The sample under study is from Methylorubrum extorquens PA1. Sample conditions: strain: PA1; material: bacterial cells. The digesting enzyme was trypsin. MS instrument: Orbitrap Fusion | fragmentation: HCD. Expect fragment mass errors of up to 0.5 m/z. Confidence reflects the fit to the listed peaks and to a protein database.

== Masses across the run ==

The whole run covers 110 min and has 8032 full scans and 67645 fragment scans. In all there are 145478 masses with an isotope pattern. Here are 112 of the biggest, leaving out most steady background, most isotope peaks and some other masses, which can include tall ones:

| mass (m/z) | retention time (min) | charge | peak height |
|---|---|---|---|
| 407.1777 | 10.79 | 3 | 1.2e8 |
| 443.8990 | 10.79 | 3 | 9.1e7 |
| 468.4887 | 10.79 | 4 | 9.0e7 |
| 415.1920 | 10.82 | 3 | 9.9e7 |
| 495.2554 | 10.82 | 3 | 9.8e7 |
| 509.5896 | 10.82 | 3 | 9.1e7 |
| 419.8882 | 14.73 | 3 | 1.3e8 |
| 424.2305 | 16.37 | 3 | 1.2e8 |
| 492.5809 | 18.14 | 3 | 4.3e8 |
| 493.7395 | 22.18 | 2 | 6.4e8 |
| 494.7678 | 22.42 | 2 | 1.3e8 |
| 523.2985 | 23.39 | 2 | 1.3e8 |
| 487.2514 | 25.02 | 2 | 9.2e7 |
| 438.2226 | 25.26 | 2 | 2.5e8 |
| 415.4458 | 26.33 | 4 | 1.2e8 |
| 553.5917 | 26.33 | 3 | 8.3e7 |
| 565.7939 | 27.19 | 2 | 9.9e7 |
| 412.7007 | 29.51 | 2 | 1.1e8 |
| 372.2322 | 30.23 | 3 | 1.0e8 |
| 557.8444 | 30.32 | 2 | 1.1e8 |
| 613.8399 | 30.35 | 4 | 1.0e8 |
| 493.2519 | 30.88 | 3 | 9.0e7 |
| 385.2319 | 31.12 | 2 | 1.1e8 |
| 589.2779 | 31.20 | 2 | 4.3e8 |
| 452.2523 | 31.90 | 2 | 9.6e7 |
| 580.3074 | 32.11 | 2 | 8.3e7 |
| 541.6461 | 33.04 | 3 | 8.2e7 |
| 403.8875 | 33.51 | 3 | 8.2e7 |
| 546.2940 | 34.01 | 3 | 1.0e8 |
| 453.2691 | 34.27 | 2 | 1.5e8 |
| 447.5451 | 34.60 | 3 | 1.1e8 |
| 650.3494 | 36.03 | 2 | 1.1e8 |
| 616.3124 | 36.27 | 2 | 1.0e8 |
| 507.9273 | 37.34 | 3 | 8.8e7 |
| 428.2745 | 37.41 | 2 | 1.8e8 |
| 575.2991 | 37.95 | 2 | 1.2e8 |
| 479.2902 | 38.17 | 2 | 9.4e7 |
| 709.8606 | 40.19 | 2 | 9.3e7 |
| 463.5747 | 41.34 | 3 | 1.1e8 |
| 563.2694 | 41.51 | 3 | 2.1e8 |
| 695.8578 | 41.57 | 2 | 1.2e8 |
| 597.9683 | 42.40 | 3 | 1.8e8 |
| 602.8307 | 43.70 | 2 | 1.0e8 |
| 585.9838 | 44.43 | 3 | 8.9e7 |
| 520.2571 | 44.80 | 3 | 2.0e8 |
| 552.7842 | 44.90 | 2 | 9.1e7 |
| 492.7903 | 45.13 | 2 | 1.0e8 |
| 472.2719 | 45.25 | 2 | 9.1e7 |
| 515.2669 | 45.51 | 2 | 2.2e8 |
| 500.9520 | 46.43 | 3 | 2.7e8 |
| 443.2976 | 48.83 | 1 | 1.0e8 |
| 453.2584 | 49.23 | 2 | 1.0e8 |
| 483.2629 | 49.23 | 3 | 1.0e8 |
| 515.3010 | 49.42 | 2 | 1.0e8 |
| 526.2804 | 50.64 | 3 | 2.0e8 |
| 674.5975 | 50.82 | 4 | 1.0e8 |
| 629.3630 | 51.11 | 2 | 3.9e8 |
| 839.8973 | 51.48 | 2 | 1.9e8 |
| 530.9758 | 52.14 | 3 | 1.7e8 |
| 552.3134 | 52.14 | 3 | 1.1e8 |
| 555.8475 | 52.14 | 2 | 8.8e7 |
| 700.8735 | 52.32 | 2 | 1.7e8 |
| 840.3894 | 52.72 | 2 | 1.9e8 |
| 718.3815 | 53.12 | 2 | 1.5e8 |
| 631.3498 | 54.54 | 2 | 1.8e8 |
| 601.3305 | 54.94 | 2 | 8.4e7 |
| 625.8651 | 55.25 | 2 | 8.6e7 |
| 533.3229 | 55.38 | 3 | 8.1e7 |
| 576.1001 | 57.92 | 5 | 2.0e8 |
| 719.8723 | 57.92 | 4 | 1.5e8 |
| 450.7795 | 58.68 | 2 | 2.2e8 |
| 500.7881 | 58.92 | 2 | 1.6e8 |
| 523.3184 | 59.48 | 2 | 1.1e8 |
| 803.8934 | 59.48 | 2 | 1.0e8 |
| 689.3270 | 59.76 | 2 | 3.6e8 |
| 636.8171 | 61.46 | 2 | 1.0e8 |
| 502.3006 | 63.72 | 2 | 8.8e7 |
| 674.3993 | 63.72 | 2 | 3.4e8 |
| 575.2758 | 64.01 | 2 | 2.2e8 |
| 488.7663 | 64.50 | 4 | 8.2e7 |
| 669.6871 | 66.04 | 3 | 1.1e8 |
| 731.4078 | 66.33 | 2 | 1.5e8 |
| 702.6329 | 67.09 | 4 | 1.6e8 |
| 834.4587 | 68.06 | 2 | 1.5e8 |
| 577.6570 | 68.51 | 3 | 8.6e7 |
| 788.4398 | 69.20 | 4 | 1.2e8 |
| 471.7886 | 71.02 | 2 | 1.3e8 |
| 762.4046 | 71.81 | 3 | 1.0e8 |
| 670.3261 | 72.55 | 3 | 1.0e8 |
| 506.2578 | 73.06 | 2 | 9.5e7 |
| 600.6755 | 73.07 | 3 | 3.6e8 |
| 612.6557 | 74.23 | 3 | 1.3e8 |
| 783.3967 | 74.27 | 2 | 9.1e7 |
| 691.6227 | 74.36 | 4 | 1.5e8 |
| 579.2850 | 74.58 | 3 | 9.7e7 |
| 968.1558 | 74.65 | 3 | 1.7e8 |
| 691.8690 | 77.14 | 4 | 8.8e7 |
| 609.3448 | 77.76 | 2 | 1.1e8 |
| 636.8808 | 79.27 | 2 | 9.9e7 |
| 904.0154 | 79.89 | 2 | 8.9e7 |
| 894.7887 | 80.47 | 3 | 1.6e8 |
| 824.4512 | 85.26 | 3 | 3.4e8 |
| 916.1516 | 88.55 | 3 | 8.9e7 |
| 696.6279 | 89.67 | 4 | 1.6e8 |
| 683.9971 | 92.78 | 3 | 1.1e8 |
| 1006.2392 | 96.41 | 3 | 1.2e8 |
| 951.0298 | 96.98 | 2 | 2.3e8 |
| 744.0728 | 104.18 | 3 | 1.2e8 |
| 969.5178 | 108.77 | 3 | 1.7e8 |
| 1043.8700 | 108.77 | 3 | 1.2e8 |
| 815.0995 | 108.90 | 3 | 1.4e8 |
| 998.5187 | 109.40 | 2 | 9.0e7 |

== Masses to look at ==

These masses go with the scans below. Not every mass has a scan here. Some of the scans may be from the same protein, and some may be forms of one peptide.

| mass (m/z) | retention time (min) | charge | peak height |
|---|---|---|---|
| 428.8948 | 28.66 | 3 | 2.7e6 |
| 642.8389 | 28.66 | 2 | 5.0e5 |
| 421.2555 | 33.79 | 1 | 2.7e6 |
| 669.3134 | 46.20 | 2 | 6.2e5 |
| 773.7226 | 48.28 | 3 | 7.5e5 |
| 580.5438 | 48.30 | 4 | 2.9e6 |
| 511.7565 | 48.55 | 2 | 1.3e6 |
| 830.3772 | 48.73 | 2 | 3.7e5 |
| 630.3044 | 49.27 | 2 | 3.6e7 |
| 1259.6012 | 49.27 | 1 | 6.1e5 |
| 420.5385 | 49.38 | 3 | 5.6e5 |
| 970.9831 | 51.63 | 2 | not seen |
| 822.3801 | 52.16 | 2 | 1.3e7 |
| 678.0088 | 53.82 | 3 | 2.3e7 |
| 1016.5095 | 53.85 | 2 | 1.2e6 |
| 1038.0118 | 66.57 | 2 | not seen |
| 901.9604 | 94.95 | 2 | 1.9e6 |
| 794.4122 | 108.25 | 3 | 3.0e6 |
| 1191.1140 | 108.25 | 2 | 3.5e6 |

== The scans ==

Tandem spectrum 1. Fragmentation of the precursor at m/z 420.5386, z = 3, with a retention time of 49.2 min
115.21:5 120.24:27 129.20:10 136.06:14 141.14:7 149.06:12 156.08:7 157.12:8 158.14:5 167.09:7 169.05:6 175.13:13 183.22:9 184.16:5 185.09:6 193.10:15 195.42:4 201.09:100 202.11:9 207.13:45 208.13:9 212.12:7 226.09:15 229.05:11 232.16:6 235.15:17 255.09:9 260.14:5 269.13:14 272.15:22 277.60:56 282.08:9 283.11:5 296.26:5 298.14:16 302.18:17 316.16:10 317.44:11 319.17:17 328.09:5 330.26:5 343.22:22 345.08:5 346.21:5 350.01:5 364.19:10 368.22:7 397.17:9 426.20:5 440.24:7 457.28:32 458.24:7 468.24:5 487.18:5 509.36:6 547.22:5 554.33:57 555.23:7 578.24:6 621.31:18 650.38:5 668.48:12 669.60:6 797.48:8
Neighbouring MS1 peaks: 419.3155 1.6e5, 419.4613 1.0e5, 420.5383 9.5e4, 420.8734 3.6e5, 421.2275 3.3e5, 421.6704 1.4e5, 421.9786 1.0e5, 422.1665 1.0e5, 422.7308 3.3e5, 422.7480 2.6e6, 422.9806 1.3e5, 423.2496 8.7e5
Matched peaks: 201.09 = a(2), 554.33 = y(5), 277.60 = y(5)(2+), 457.28 = y(4), 120.24 = imm(F), 343.22 = y(3), 272.15 = y(2), 298.14 = b(3)-H2O, 175.13 = y(1), 668.48 = y(6), 229.05 = b(2), 316.16 = b(3), 157.12 = y(1)-H2O, 797.48 = y(7), 458.24 = y(4) isotope, 440.24 = y(4)-NH3, 555.23 = y(5) isotope, 669.60 = y(6) isotope
Proposed sequence: DLSFENPNAPR (high)

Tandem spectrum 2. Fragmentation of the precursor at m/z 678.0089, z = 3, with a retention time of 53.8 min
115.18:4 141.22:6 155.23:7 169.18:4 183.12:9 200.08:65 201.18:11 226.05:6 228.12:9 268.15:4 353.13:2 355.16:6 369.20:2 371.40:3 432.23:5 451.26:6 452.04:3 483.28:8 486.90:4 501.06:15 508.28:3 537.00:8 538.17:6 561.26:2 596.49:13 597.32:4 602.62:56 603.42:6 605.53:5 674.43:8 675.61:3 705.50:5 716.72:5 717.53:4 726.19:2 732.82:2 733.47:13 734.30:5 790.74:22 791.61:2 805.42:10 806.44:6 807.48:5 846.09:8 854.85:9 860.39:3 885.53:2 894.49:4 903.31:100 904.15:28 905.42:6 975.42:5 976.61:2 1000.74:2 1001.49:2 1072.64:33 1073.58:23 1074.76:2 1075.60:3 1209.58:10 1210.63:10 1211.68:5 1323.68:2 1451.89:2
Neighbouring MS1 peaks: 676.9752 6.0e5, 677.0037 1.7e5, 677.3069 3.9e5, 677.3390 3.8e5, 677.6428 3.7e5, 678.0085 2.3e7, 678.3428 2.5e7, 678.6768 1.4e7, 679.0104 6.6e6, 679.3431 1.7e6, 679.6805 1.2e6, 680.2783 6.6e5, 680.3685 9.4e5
Matched peaks: 903.31 = y(15)(2+), 200.08 = a(2), 602.62 = y(15)(3+), 1072.64 = y(9), 1073.58 = y(9) isotope, 790.74 = y(13)(2+), 596.49 = y(10)-H2O(2+) or y(15)-H2O(3+), 1210.63 = b(11)-NH3, 1209.58 = y(10), 805.42 = y(6), 228.12 = b(2), 854.85 = y(14)(2+), 537.00 = y(9)(2+), 674.43 = y(5), 432.23 = y(3), 975.42 = y(8), 1211.68 = b(11)-NH3 isotope, 675.61 = y(5) isotope, 976.61 = y(8) isotope, 726.19 = y(12)(2+), 561.26 = y(4)
Proposed sequence: NIPQEQIHPAVMIEC[Carbamidomethyl]PR (high)

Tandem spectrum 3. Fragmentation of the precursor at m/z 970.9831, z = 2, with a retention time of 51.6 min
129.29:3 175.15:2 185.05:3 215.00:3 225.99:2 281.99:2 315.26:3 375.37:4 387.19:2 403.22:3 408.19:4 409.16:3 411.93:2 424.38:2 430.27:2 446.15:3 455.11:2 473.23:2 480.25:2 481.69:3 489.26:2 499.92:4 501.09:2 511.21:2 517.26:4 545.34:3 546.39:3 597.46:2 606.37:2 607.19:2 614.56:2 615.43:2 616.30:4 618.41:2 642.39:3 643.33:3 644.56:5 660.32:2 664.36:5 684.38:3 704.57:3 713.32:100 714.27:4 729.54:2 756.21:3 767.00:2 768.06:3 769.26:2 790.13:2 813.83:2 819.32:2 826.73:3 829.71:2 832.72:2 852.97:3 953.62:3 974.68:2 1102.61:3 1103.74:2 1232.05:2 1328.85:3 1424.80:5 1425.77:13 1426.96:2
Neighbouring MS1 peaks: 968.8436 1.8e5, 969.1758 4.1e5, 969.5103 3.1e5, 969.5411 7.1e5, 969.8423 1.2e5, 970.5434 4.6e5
Matched peaks: 713.32 = y(13)(2+), 664.36 = y(12)(2+), 1424.80 = y(13), 616.30 = y(6), 517.26 = b(5), 1102.61 = y(10), 446.15 = y(4), 185.05 = b(2)-H2O, 403.22 = b(4), 545.34 = y(5), 1103.74 = y(10) isotope, 489.26 = a(5), 729.54 = y(7)
Proposed sequence: TTAENPPQEEDLAVATVR (high)

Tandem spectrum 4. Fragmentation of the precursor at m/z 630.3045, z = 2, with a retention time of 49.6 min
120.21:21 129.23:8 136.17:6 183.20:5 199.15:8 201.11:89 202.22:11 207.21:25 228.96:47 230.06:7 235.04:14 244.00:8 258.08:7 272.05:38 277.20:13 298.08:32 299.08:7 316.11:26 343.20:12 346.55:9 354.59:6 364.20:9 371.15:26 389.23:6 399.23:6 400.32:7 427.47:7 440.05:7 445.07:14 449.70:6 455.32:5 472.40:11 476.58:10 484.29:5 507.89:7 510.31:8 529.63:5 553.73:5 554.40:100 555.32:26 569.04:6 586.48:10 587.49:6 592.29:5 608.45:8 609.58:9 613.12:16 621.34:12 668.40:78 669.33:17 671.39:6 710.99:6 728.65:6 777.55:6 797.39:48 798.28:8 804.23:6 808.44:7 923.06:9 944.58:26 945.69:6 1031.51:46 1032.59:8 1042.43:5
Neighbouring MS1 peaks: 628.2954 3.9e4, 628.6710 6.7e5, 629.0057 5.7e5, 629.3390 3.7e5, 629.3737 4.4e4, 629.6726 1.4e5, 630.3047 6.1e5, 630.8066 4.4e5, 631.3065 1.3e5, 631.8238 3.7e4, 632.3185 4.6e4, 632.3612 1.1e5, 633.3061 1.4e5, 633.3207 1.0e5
Same neutral mass as scan 1, in a different charge state and at about the same time. Shared peaks include that scan's b(2), b(3), y(2), y(3), y(5), y(6) and y(7).
Matched peaks: 554.40 = y(5), 201.11 = a(2), 668.40 = y(6), 797.39 = y(7), 228.96 = b(2), 1031.51 = y(9), 272.05 = y(2), 298.08 = b(3)-H2O, 316.11 = b(3), 555.32 = y(5) isotope, 944.58 = y(8), 120.21 = imm(F), 669.33 = y(6) isotope, 445.07 = b(4)-H2O, 343.20 = y(3), 621.34 = p-H2O(2+), 1032.59 = y(9) isotope, 798.28 = y(7) isotope, 945.69 = y(8) isotope, 399.23 = y(7)(2+), 592.29 = b(5)
Proposed sequence: DLSFENPNAPR (high)

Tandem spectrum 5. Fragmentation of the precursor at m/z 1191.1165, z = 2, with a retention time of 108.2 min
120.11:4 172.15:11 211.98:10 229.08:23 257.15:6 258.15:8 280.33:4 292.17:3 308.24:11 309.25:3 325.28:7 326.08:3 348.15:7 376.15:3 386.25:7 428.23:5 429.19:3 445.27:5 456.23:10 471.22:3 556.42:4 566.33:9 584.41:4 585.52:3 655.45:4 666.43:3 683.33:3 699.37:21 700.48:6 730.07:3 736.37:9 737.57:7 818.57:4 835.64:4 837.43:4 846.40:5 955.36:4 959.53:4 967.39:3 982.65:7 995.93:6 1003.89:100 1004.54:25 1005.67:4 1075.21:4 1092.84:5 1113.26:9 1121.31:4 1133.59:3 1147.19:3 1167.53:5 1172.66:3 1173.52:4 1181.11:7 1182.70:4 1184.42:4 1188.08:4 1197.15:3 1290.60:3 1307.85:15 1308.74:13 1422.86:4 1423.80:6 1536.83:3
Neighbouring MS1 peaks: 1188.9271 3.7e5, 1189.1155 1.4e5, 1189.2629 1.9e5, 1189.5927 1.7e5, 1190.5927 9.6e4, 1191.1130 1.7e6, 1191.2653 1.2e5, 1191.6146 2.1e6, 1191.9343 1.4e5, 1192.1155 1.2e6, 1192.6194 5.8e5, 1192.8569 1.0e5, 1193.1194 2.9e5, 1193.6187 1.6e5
Matched peaks: 1003.89 = y(17)(2+), 229.08 = b(3), 1307.85 = y(11), 1308.74 = y(11) isotope, 172.15 = b(2), 211.98 = b(3)-NH3, 456.23 = b(5)-NH3, 566.33 = y(4), 736.37 = y(6), 258.15 = y(2)-NH3, 982.65 = y(8), 348.15 = a(4), 386.25 = y(3)-NH3, 257.15 = y(2)-H2O, 445.27 = a(5), 846.40 = b(8), 120.11 = imm(F), 959.53 = b(9), 1422.86 = y(12), 835.64 = y(7), 655.45 = a(7), 683.33 = b(7), 666.43 = b(7)-NH3, 376.15 = b(4)
Proposed sequence: NGGFPPLYIDPIDFVGLYQQK (high)

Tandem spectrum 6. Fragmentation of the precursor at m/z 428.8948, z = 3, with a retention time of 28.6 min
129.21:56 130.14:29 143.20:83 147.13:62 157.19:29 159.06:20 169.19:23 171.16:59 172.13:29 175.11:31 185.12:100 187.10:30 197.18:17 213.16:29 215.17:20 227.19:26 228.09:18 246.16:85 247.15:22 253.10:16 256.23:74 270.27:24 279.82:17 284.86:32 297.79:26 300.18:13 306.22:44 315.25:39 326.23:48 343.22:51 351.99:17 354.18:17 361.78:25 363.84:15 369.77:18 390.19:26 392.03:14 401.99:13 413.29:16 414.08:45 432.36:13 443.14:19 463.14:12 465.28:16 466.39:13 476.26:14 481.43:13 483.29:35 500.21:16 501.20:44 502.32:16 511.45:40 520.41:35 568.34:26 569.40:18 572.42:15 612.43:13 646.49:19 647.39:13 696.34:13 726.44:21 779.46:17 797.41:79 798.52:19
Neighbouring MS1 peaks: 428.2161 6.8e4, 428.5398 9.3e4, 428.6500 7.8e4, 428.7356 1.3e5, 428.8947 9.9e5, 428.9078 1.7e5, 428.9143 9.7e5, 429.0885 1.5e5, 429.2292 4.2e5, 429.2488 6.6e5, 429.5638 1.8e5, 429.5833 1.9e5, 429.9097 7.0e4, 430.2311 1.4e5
Matched peaks: 185.12 = a(2), 246.16 = y(2), 343.22 = y(3), 501.20 = y(5), 511.45 = b(10)-H2O(2+), 520.41 = b(10)(2+), 175.11 = y(1), 213.16 = b(2), 465.28 = b(4), 502.32 = y(5) isotope, 572.42 = y(6)
Proposed sequence: IVHDFTAASPAR (high)

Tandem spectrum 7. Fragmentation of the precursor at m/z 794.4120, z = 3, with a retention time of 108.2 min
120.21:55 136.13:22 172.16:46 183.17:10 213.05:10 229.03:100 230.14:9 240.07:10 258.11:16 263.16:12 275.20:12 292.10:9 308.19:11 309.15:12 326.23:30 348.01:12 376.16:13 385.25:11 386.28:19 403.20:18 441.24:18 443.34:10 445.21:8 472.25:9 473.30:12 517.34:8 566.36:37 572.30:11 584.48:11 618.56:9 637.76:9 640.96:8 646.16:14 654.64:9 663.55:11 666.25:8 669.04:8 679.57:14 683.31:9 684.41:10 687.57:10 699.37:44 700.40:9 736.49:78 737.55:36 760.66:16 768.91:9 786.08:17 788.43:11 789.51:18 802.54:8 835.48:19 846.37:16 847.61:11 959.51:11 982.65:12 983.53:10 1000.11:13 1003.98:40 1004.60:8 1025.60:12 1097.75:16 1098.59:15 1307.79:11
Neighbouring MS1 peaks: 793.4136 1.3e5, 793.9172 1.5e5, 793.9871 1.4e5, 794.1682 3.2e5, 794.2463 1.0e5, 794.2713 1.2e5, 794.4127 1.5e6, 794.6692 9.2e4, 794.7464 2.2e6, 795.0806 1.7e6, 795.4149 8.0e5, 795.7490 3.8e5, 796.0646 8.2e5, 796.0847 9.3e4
The same neutral mass as scan 5, at another charge and at about the same time. Recurring here: scan 5's b(8), b(9), y(4), y(6), y(7), y(8), y(11) and y(17)(2+).
Matched peaks: 229.03 = b(3), 736.49 = y(6), 120.21 = imm(F), 172.16 = b(2), 1003.98 = y(17)(2+), 566.36 = y(4), 737.55 = y(6) isotope, 136.13 = imm(Y), 835.48 = y(7), 386.28 = y(3)-NH3, 403.20 = y(3), 846.37 = b(8), 1097.75 = y(9), 258.11 = y(2)-NH3, 679.57 = y(5), 376.16 = b(4), 982.65 = y(8), 275.20 = y(2), 473.30 = b(5), 385.25 = y(3)-H2O, 959.51 = b(9), 1307.79 = y(11), 683.31 = b(7), 768.91 = y(13)(2+), 654.64 = y(11)(2+), 445.21 = a(5)
Proposed sequence: NGGFPPLYIDPIDFVGLYQQK (high)

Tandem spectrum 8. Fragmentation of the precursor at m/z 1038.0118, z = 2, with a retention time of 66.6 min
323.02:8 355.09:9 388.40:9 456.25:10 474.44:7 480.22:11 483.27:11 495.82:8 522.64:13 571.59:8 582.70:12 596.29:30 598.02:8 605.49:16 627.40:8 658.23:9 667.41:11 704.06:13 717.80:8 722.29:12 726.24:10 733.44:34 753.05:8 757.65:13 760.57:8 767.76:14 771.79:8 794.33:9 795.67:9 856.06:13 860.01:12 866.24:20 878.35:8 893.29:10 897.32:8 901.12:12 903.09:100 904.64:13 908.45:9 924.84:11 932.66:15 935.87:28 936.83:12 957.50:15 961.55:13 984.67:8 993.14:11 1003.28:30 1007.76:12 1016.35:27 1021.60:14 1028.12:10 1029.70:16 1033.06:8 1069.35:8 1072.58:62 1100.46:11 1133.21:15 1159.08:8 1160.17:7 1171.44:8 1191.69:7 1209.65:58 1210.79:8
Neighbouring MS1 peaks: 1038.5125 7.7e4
Compared with scan 2, this peptide measures about 43.00 Da heavier. Shared peaks include scan 2's y(9), y(10) and y(15)(2+).
Matched peaks: 903.09 = y(15)(2+), 1072.58 = y(9), 1209.65 = y(10), 596.29 = y(10)-H2O(2+), 605.49 = y(10)(2+), 957.50 = y(8)-H2O, 904.64 = y(7), 1100.46 = b(9), 1171.44 = b(10), 1210.79 = y(10) isotope, 1191.69 = y(10)-H2O
Proposed sequence: [Carbamyl]-NIPQEQIHPAVMIEC[Carbamidomethyl]PR (fairly high)

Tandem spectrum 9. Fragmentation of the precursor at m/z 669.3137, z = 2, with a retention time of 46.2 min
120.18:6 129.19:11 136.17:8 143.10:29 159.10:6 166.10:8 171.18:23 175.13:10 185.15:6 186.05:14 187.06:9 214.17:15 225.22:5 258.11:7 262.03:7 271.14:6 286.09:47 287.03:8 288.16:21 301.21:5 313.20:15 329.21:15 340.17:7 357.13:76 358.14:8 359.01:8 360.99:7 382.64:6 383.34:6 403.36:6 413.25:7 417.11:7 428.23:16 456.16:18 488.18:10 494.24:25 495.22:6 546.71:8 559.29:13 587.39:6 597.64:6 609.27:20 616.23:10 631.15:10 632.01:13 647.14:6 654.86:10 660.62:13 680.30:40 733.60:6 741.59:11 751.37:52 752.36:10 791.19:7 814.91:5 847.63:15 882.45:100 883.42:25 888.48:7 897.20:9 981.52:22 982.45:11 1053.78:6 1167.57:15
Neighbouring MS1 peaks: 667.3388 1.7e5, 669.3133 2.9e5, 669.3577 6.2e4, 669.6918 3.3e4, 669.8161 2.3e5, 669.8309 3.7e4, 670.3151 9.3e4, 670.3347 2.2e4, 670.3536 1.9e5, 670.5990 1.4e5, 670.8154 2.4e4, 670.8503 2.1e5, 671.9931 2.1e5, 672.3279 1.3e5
Matched peaks: 882.45 = y(8), 357.13 = b(4), 751.37 = y(7), 286.09 = b(3), 680.30 = y(6), 143.10 = a(2), 494.24 = y(4), 883.42 = y(8) isotope, 171.18 = b(2), 981.52 = y(9), 288.16 = y(2)-H2O, 609.27 = y(5), 456.16 = b(5), 428.23 = a(5), 1167.57 = y(11), 329.21 = a(4), 660.62 = p-H2O(2+), 559.29 = a(6), 982.45 = y(9) isotope, 752.36 = y(7) isotope, 175.13 = y(1), 358.14 = b(4) isotope, 258.11 = a(3), 587.39 = b(6), 495.22 = y(4) isotope
Proposed sequence: AVDAVMAADSTMR (high)

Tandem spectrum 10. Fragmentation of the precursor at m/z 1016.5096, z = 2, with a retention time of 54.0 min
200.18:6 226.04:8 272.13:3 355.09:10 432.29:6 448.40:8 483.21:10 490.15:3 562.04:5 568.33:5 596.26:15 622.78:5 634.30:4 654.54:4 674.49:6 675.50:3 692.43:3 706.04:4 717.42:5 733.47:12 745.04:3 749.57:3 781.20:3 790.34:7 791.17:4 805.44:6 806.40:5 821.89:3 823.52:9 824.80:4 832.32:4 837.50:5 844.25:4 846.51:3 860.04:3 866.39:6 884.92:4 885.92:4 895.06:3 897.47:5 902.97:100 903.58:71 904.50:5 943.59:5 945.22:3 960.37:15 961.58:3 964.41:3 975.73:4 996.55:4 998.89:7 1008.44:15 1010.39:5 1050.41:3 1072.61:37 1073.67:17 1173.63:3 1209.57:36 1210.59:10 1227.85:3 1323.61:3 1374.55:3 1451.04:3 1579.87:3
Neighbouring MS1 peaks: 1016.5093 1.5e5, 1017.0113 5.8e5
The same neutral mass as scan 2, at another charge and at about the same time. Shared peaks include scan 2's y(3), y(5), y(9), y(10) and y(15)(2+).
Matched peaks: 902.97 = y(15)(2+), 1072.61 = y(9), 1209.57 = y(10), 1073.67 = y(9) isotope, 596.26 = y(10)-H2O(2+), 1008.44 = p-NH3(2+), 960.37 = b(8), 1210.59 = y(10) isotope, 823.52 = b(7), 200.18 = a(2), 674.49 = y(5), 432.29 = y(3), 943.59 = b(8)-NH3, 904.50 = y(7), 692.43 = b(6)-H2O, 675.50 = y(5) isotope, 1579.87 = y(13), 272.13 = y(2), 1227.85 = b(11)
Proposed sequence: NIPQEQIHPAVMIEC[Carbamidomethyl]PR (high)

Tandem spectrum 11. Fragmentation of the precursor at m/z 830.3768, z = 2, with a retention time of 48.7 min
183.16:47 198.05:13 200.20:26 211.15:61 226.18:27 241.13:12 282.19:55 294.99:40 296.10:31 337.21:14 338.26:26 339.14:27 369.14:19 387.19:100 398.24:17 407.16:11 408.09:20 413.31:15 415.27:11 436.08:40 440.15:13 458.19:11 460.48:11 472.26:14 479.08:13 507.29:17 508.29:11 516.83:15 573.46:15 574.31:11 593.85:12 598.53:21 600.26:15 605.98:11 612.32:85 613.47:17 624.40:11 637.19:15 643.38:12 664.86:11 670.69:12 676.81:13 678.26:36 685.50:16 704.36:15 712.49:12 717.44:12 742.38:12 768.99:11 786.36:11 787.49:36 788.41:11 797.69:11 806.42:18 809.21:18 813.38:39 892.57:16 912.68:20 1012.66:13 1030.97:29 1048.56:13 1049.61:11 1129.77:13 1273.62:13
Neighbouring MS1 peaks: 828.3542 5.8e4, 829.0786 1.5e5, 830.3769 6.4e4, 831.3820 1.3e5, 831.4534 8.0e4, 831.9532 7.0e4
Matched peaks: 387.19 = y(4), 612.32 = y(7), 678.26 = b(6), 408.09 = b(3), 806.42 = b(7), 613.47 = y(7) isotope, 479.08 = b(4), 1273.62 = b(13), 458.19 = y(5)
Proposed sequence: MM[Oxidation]EAQAQGGQPGAPLAS (medium); else M[Oxidation]MEAQAQGGQPGAPLAS (very low)
The peaks do not settle the modification site.

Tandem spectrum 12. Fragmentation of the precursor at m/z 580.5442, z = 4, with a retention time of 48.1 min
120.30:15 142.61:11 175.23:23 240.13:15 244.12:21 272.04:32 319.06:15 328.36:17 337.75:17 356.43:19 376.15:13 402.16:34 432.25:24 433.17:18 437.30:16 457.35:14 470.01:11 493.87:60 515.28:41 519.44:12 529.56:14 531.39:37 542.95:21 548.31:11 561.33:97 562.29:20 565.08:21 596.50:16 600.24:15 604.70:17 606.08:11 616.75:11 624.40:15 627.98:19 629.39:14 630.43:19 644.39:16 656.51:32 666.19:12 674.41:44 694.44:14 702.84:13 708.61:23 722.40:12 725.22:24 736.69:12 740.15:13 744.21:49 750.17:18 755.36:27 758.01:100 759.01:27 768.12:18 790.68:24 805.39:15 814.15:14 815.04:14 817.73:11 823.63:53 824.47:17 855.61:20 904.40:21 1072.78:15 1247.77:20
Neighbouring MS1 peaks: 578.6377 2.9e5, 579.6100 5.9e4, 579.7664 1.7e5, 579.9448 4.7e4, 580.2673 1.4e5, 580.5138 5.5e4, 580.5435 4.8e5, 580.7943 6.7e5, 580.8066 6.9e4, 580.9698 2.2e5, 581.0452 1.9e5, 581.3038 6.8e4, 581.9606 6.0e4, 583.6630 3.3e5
Against scan 2, the neutral mass is about 287.14 Da heavier. Shared peaks include that scan's y(3), y(4), y(5), y(6) and y(13)(2+). Shifted by that mass: that scan's b(2) to 515.28 (b(4) here).
Matched peaks: 758.01 = b(13)(2+), 561.33 = y(4), 823.63 = b(14)(2+), 674.41 = y(5), 515.28 = b(4), 402.16 = b(3), 272.04 = y(2), 432.25 = y(3), 790.68 = y(13)(2+), 175.23 = y(1), 708.61 = b(12)(2+), 904.40 = y(7), 562.29 = y(4) isotope, 1247.77 = b(10), 337.75 = y(5)(2+), 624.40 = b(10)(2+), 805.39 = y(6), 722.40 = b(6)-H2O
Proposed sequence: MRNIPQEQIHPAVMIEC[Carbamidomethyl]PR (high)

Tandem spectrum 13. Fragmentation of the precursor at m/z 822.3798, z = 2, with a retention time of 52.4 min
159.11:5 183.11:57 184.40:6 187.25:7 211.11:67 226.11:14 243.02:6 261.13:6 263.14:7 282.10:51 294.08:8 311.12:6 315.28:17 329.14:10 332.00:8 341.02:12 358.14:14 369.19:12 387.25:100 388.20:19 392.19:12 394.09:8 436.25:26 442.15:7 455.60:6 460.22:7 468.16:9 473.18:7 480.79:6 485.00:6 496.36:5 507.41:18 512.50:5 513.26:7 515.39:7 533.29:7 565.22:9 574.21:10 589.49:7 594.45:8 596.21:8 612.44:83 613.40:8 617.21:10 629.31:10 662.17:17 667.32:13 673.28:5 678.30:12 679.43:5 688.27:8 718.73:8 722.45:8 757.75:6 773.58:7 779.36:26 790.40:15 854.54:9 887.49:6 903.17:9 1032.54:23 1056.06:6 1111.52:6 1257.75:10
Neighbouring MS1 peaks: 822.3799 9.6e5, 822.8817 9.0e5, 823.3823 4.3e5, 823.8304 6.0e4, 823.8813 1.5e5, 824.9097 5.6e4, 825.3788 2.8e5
Matched peaks: 387.25 = y(4), 612.44 = y(7), 1032.54 = b(10), 388.20 = y(4) isotope, 790.40 = b(7), 392.19 = b(3), 369.19 = y(4)-H2O, 574.21 = b(5)-NH3, 1257.75 = b(13), 854.54 = y(10), 613.40 = y(7) isotope, 722.45 = y(8)-H2O, 594.45 = y(7)-H2O, 515.39 = y(6), 263.14 = b(2), 887.49 = b(9)-NH3, 1111.52 = b(11)-H2O, 159.11 = y(2)-H2O
Proposed sequence: MMEAQAQGGQPGAPLAS (fairly high)

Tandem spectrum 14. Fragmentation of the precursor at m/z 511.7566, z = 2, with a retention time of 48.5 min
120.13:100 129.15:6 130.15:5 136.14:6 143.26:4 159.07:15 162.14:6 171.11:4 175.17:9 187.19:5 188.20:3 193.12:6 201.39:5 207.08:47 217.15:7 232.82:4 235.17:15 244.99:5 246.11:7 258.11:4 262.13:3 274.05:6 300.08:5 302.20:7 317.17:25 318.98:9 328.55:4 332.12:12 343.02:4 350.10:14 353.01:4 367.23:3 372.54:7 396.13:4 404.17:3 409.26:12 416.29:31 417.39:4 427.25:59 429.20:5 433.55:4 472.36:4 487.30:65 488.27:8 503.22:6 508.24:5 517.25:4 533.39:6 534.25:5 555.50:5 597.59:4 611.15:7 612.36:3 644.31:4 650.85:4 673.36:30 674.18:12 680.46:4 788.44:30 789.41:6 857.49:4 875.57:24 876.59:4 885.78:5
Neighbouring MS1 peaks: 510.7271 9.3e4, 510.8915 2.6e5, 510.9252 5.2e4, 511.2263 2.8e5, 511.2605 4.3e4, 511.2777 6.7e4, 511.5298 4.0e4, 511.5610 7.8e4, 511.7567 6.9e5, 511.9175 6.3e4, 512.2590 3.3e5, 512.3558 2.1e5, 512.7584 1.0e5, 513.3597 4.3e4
Matched peaks: 487.30 = y(5), 207.08 = a(2), 416.29 = y(4), 788.44 = y(7), 673.36 = y(6), 317.17 = y(3), 875.57 = y(8), 159.07 = imm(W), 235.17 = b(2), 350.10 = b(3), 674.18 = y(6) isotope, 332.12 = b(3)-H2O, 175.17 = y(1), 488.27 = y(5) isotope, 246.11 = y(2), 217.15 = b(2)-H2O, 789.41 = y(7) isotope, 508.24 = a(4), 417.39 = y(4) isotope, 876.59 = y(8) isotope, 857.49 = y(8)-H2O
Proposed sequence: FSDWAVAAR (high)

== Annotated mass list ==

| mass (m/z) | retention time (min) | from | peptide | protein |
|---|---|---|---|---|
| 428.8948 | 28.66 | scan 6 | IVHDFTAASPAR | Uncharacterized protein (A0A2N9AUL7) |
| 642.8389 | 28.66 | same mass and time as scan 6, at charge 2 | IVHDFTAASPAR | Uncharacterized protein (A0A2N9AUL7) |
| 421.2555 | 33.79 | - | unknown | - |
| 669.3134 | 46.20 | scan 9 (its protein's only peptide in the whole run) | AVDAVMAADSTMR | Uncharacterized protein (A0AAX3WJX5) (rests on one peptide) |
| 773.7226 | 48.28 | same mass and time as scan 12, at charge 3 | MRNIPQEQIHPAVMIEC[Carbamidomethyl]PR | secB |
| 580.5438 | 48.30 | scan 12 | MRNIPQEQIHPAVMIEC[Carbamidomethyl]PR | secB |
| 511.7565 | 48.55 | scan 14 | FSDWAVAAR | Uncharacterized protein (A0A2N9AUL7) |
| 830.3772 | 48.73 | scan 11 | MM[Oxidation]EAQAQGGQPGAPLAS (site uncertain) | secB |
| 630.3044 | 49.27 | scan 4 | DLSFENPNAPR | secB |
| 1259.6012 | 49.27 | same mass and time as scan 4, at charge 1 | DLSFENPNAPR | secB |
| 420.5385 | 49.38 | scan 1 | DLSFENPNAPR | secB |
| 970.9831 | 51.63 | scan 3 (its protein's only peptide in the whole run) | TTAENPPQEEDLAVATVR | Aspartate ammonia-lyase (A0AAX3WC87) (rests on one peptide) |
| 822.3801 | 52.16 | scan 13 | MMEAQAQGGQPGAPLAS | secB |
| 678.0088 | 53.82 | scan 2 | NIPQEQIHPAVMIEC[Carbamidomethyl]PR | secB |
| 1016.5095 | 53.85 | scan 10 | NIPQEQIHPAVMIEC[Carbamidomethyl]PR | secB |
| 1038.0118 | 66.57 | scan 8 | [Carbamyl]-NIPQEQIHPAVMIEC[Carbamidomethyl]PR | secB |
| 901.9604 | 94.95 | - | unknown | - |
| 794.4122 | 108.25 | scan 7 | NGGFPPLYIDPIDFVGLYQQK | secB |
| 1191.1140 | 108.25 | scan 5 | NGGFPPLYIDPIDFVGLYQQK | secB |

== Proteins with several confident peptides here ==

- Scans 1, 2, 4, 5, 7, 8, 10, 11, 12 and 13: 5 peptides of Protein-export protein SecB (secB, A0A1S1P824, Methylorubrum extorquens). These scans cover residues 30-40, 97-115 and 131-168 of its 168 residues.
- Scans 6 and 14: 2 peptides of Uncharacterized protein (TK0001_4433, A0A2N9AUL7, Methylorubrum extorquens). These scans cover residues 140-148 and 226-237 of its 273 residues.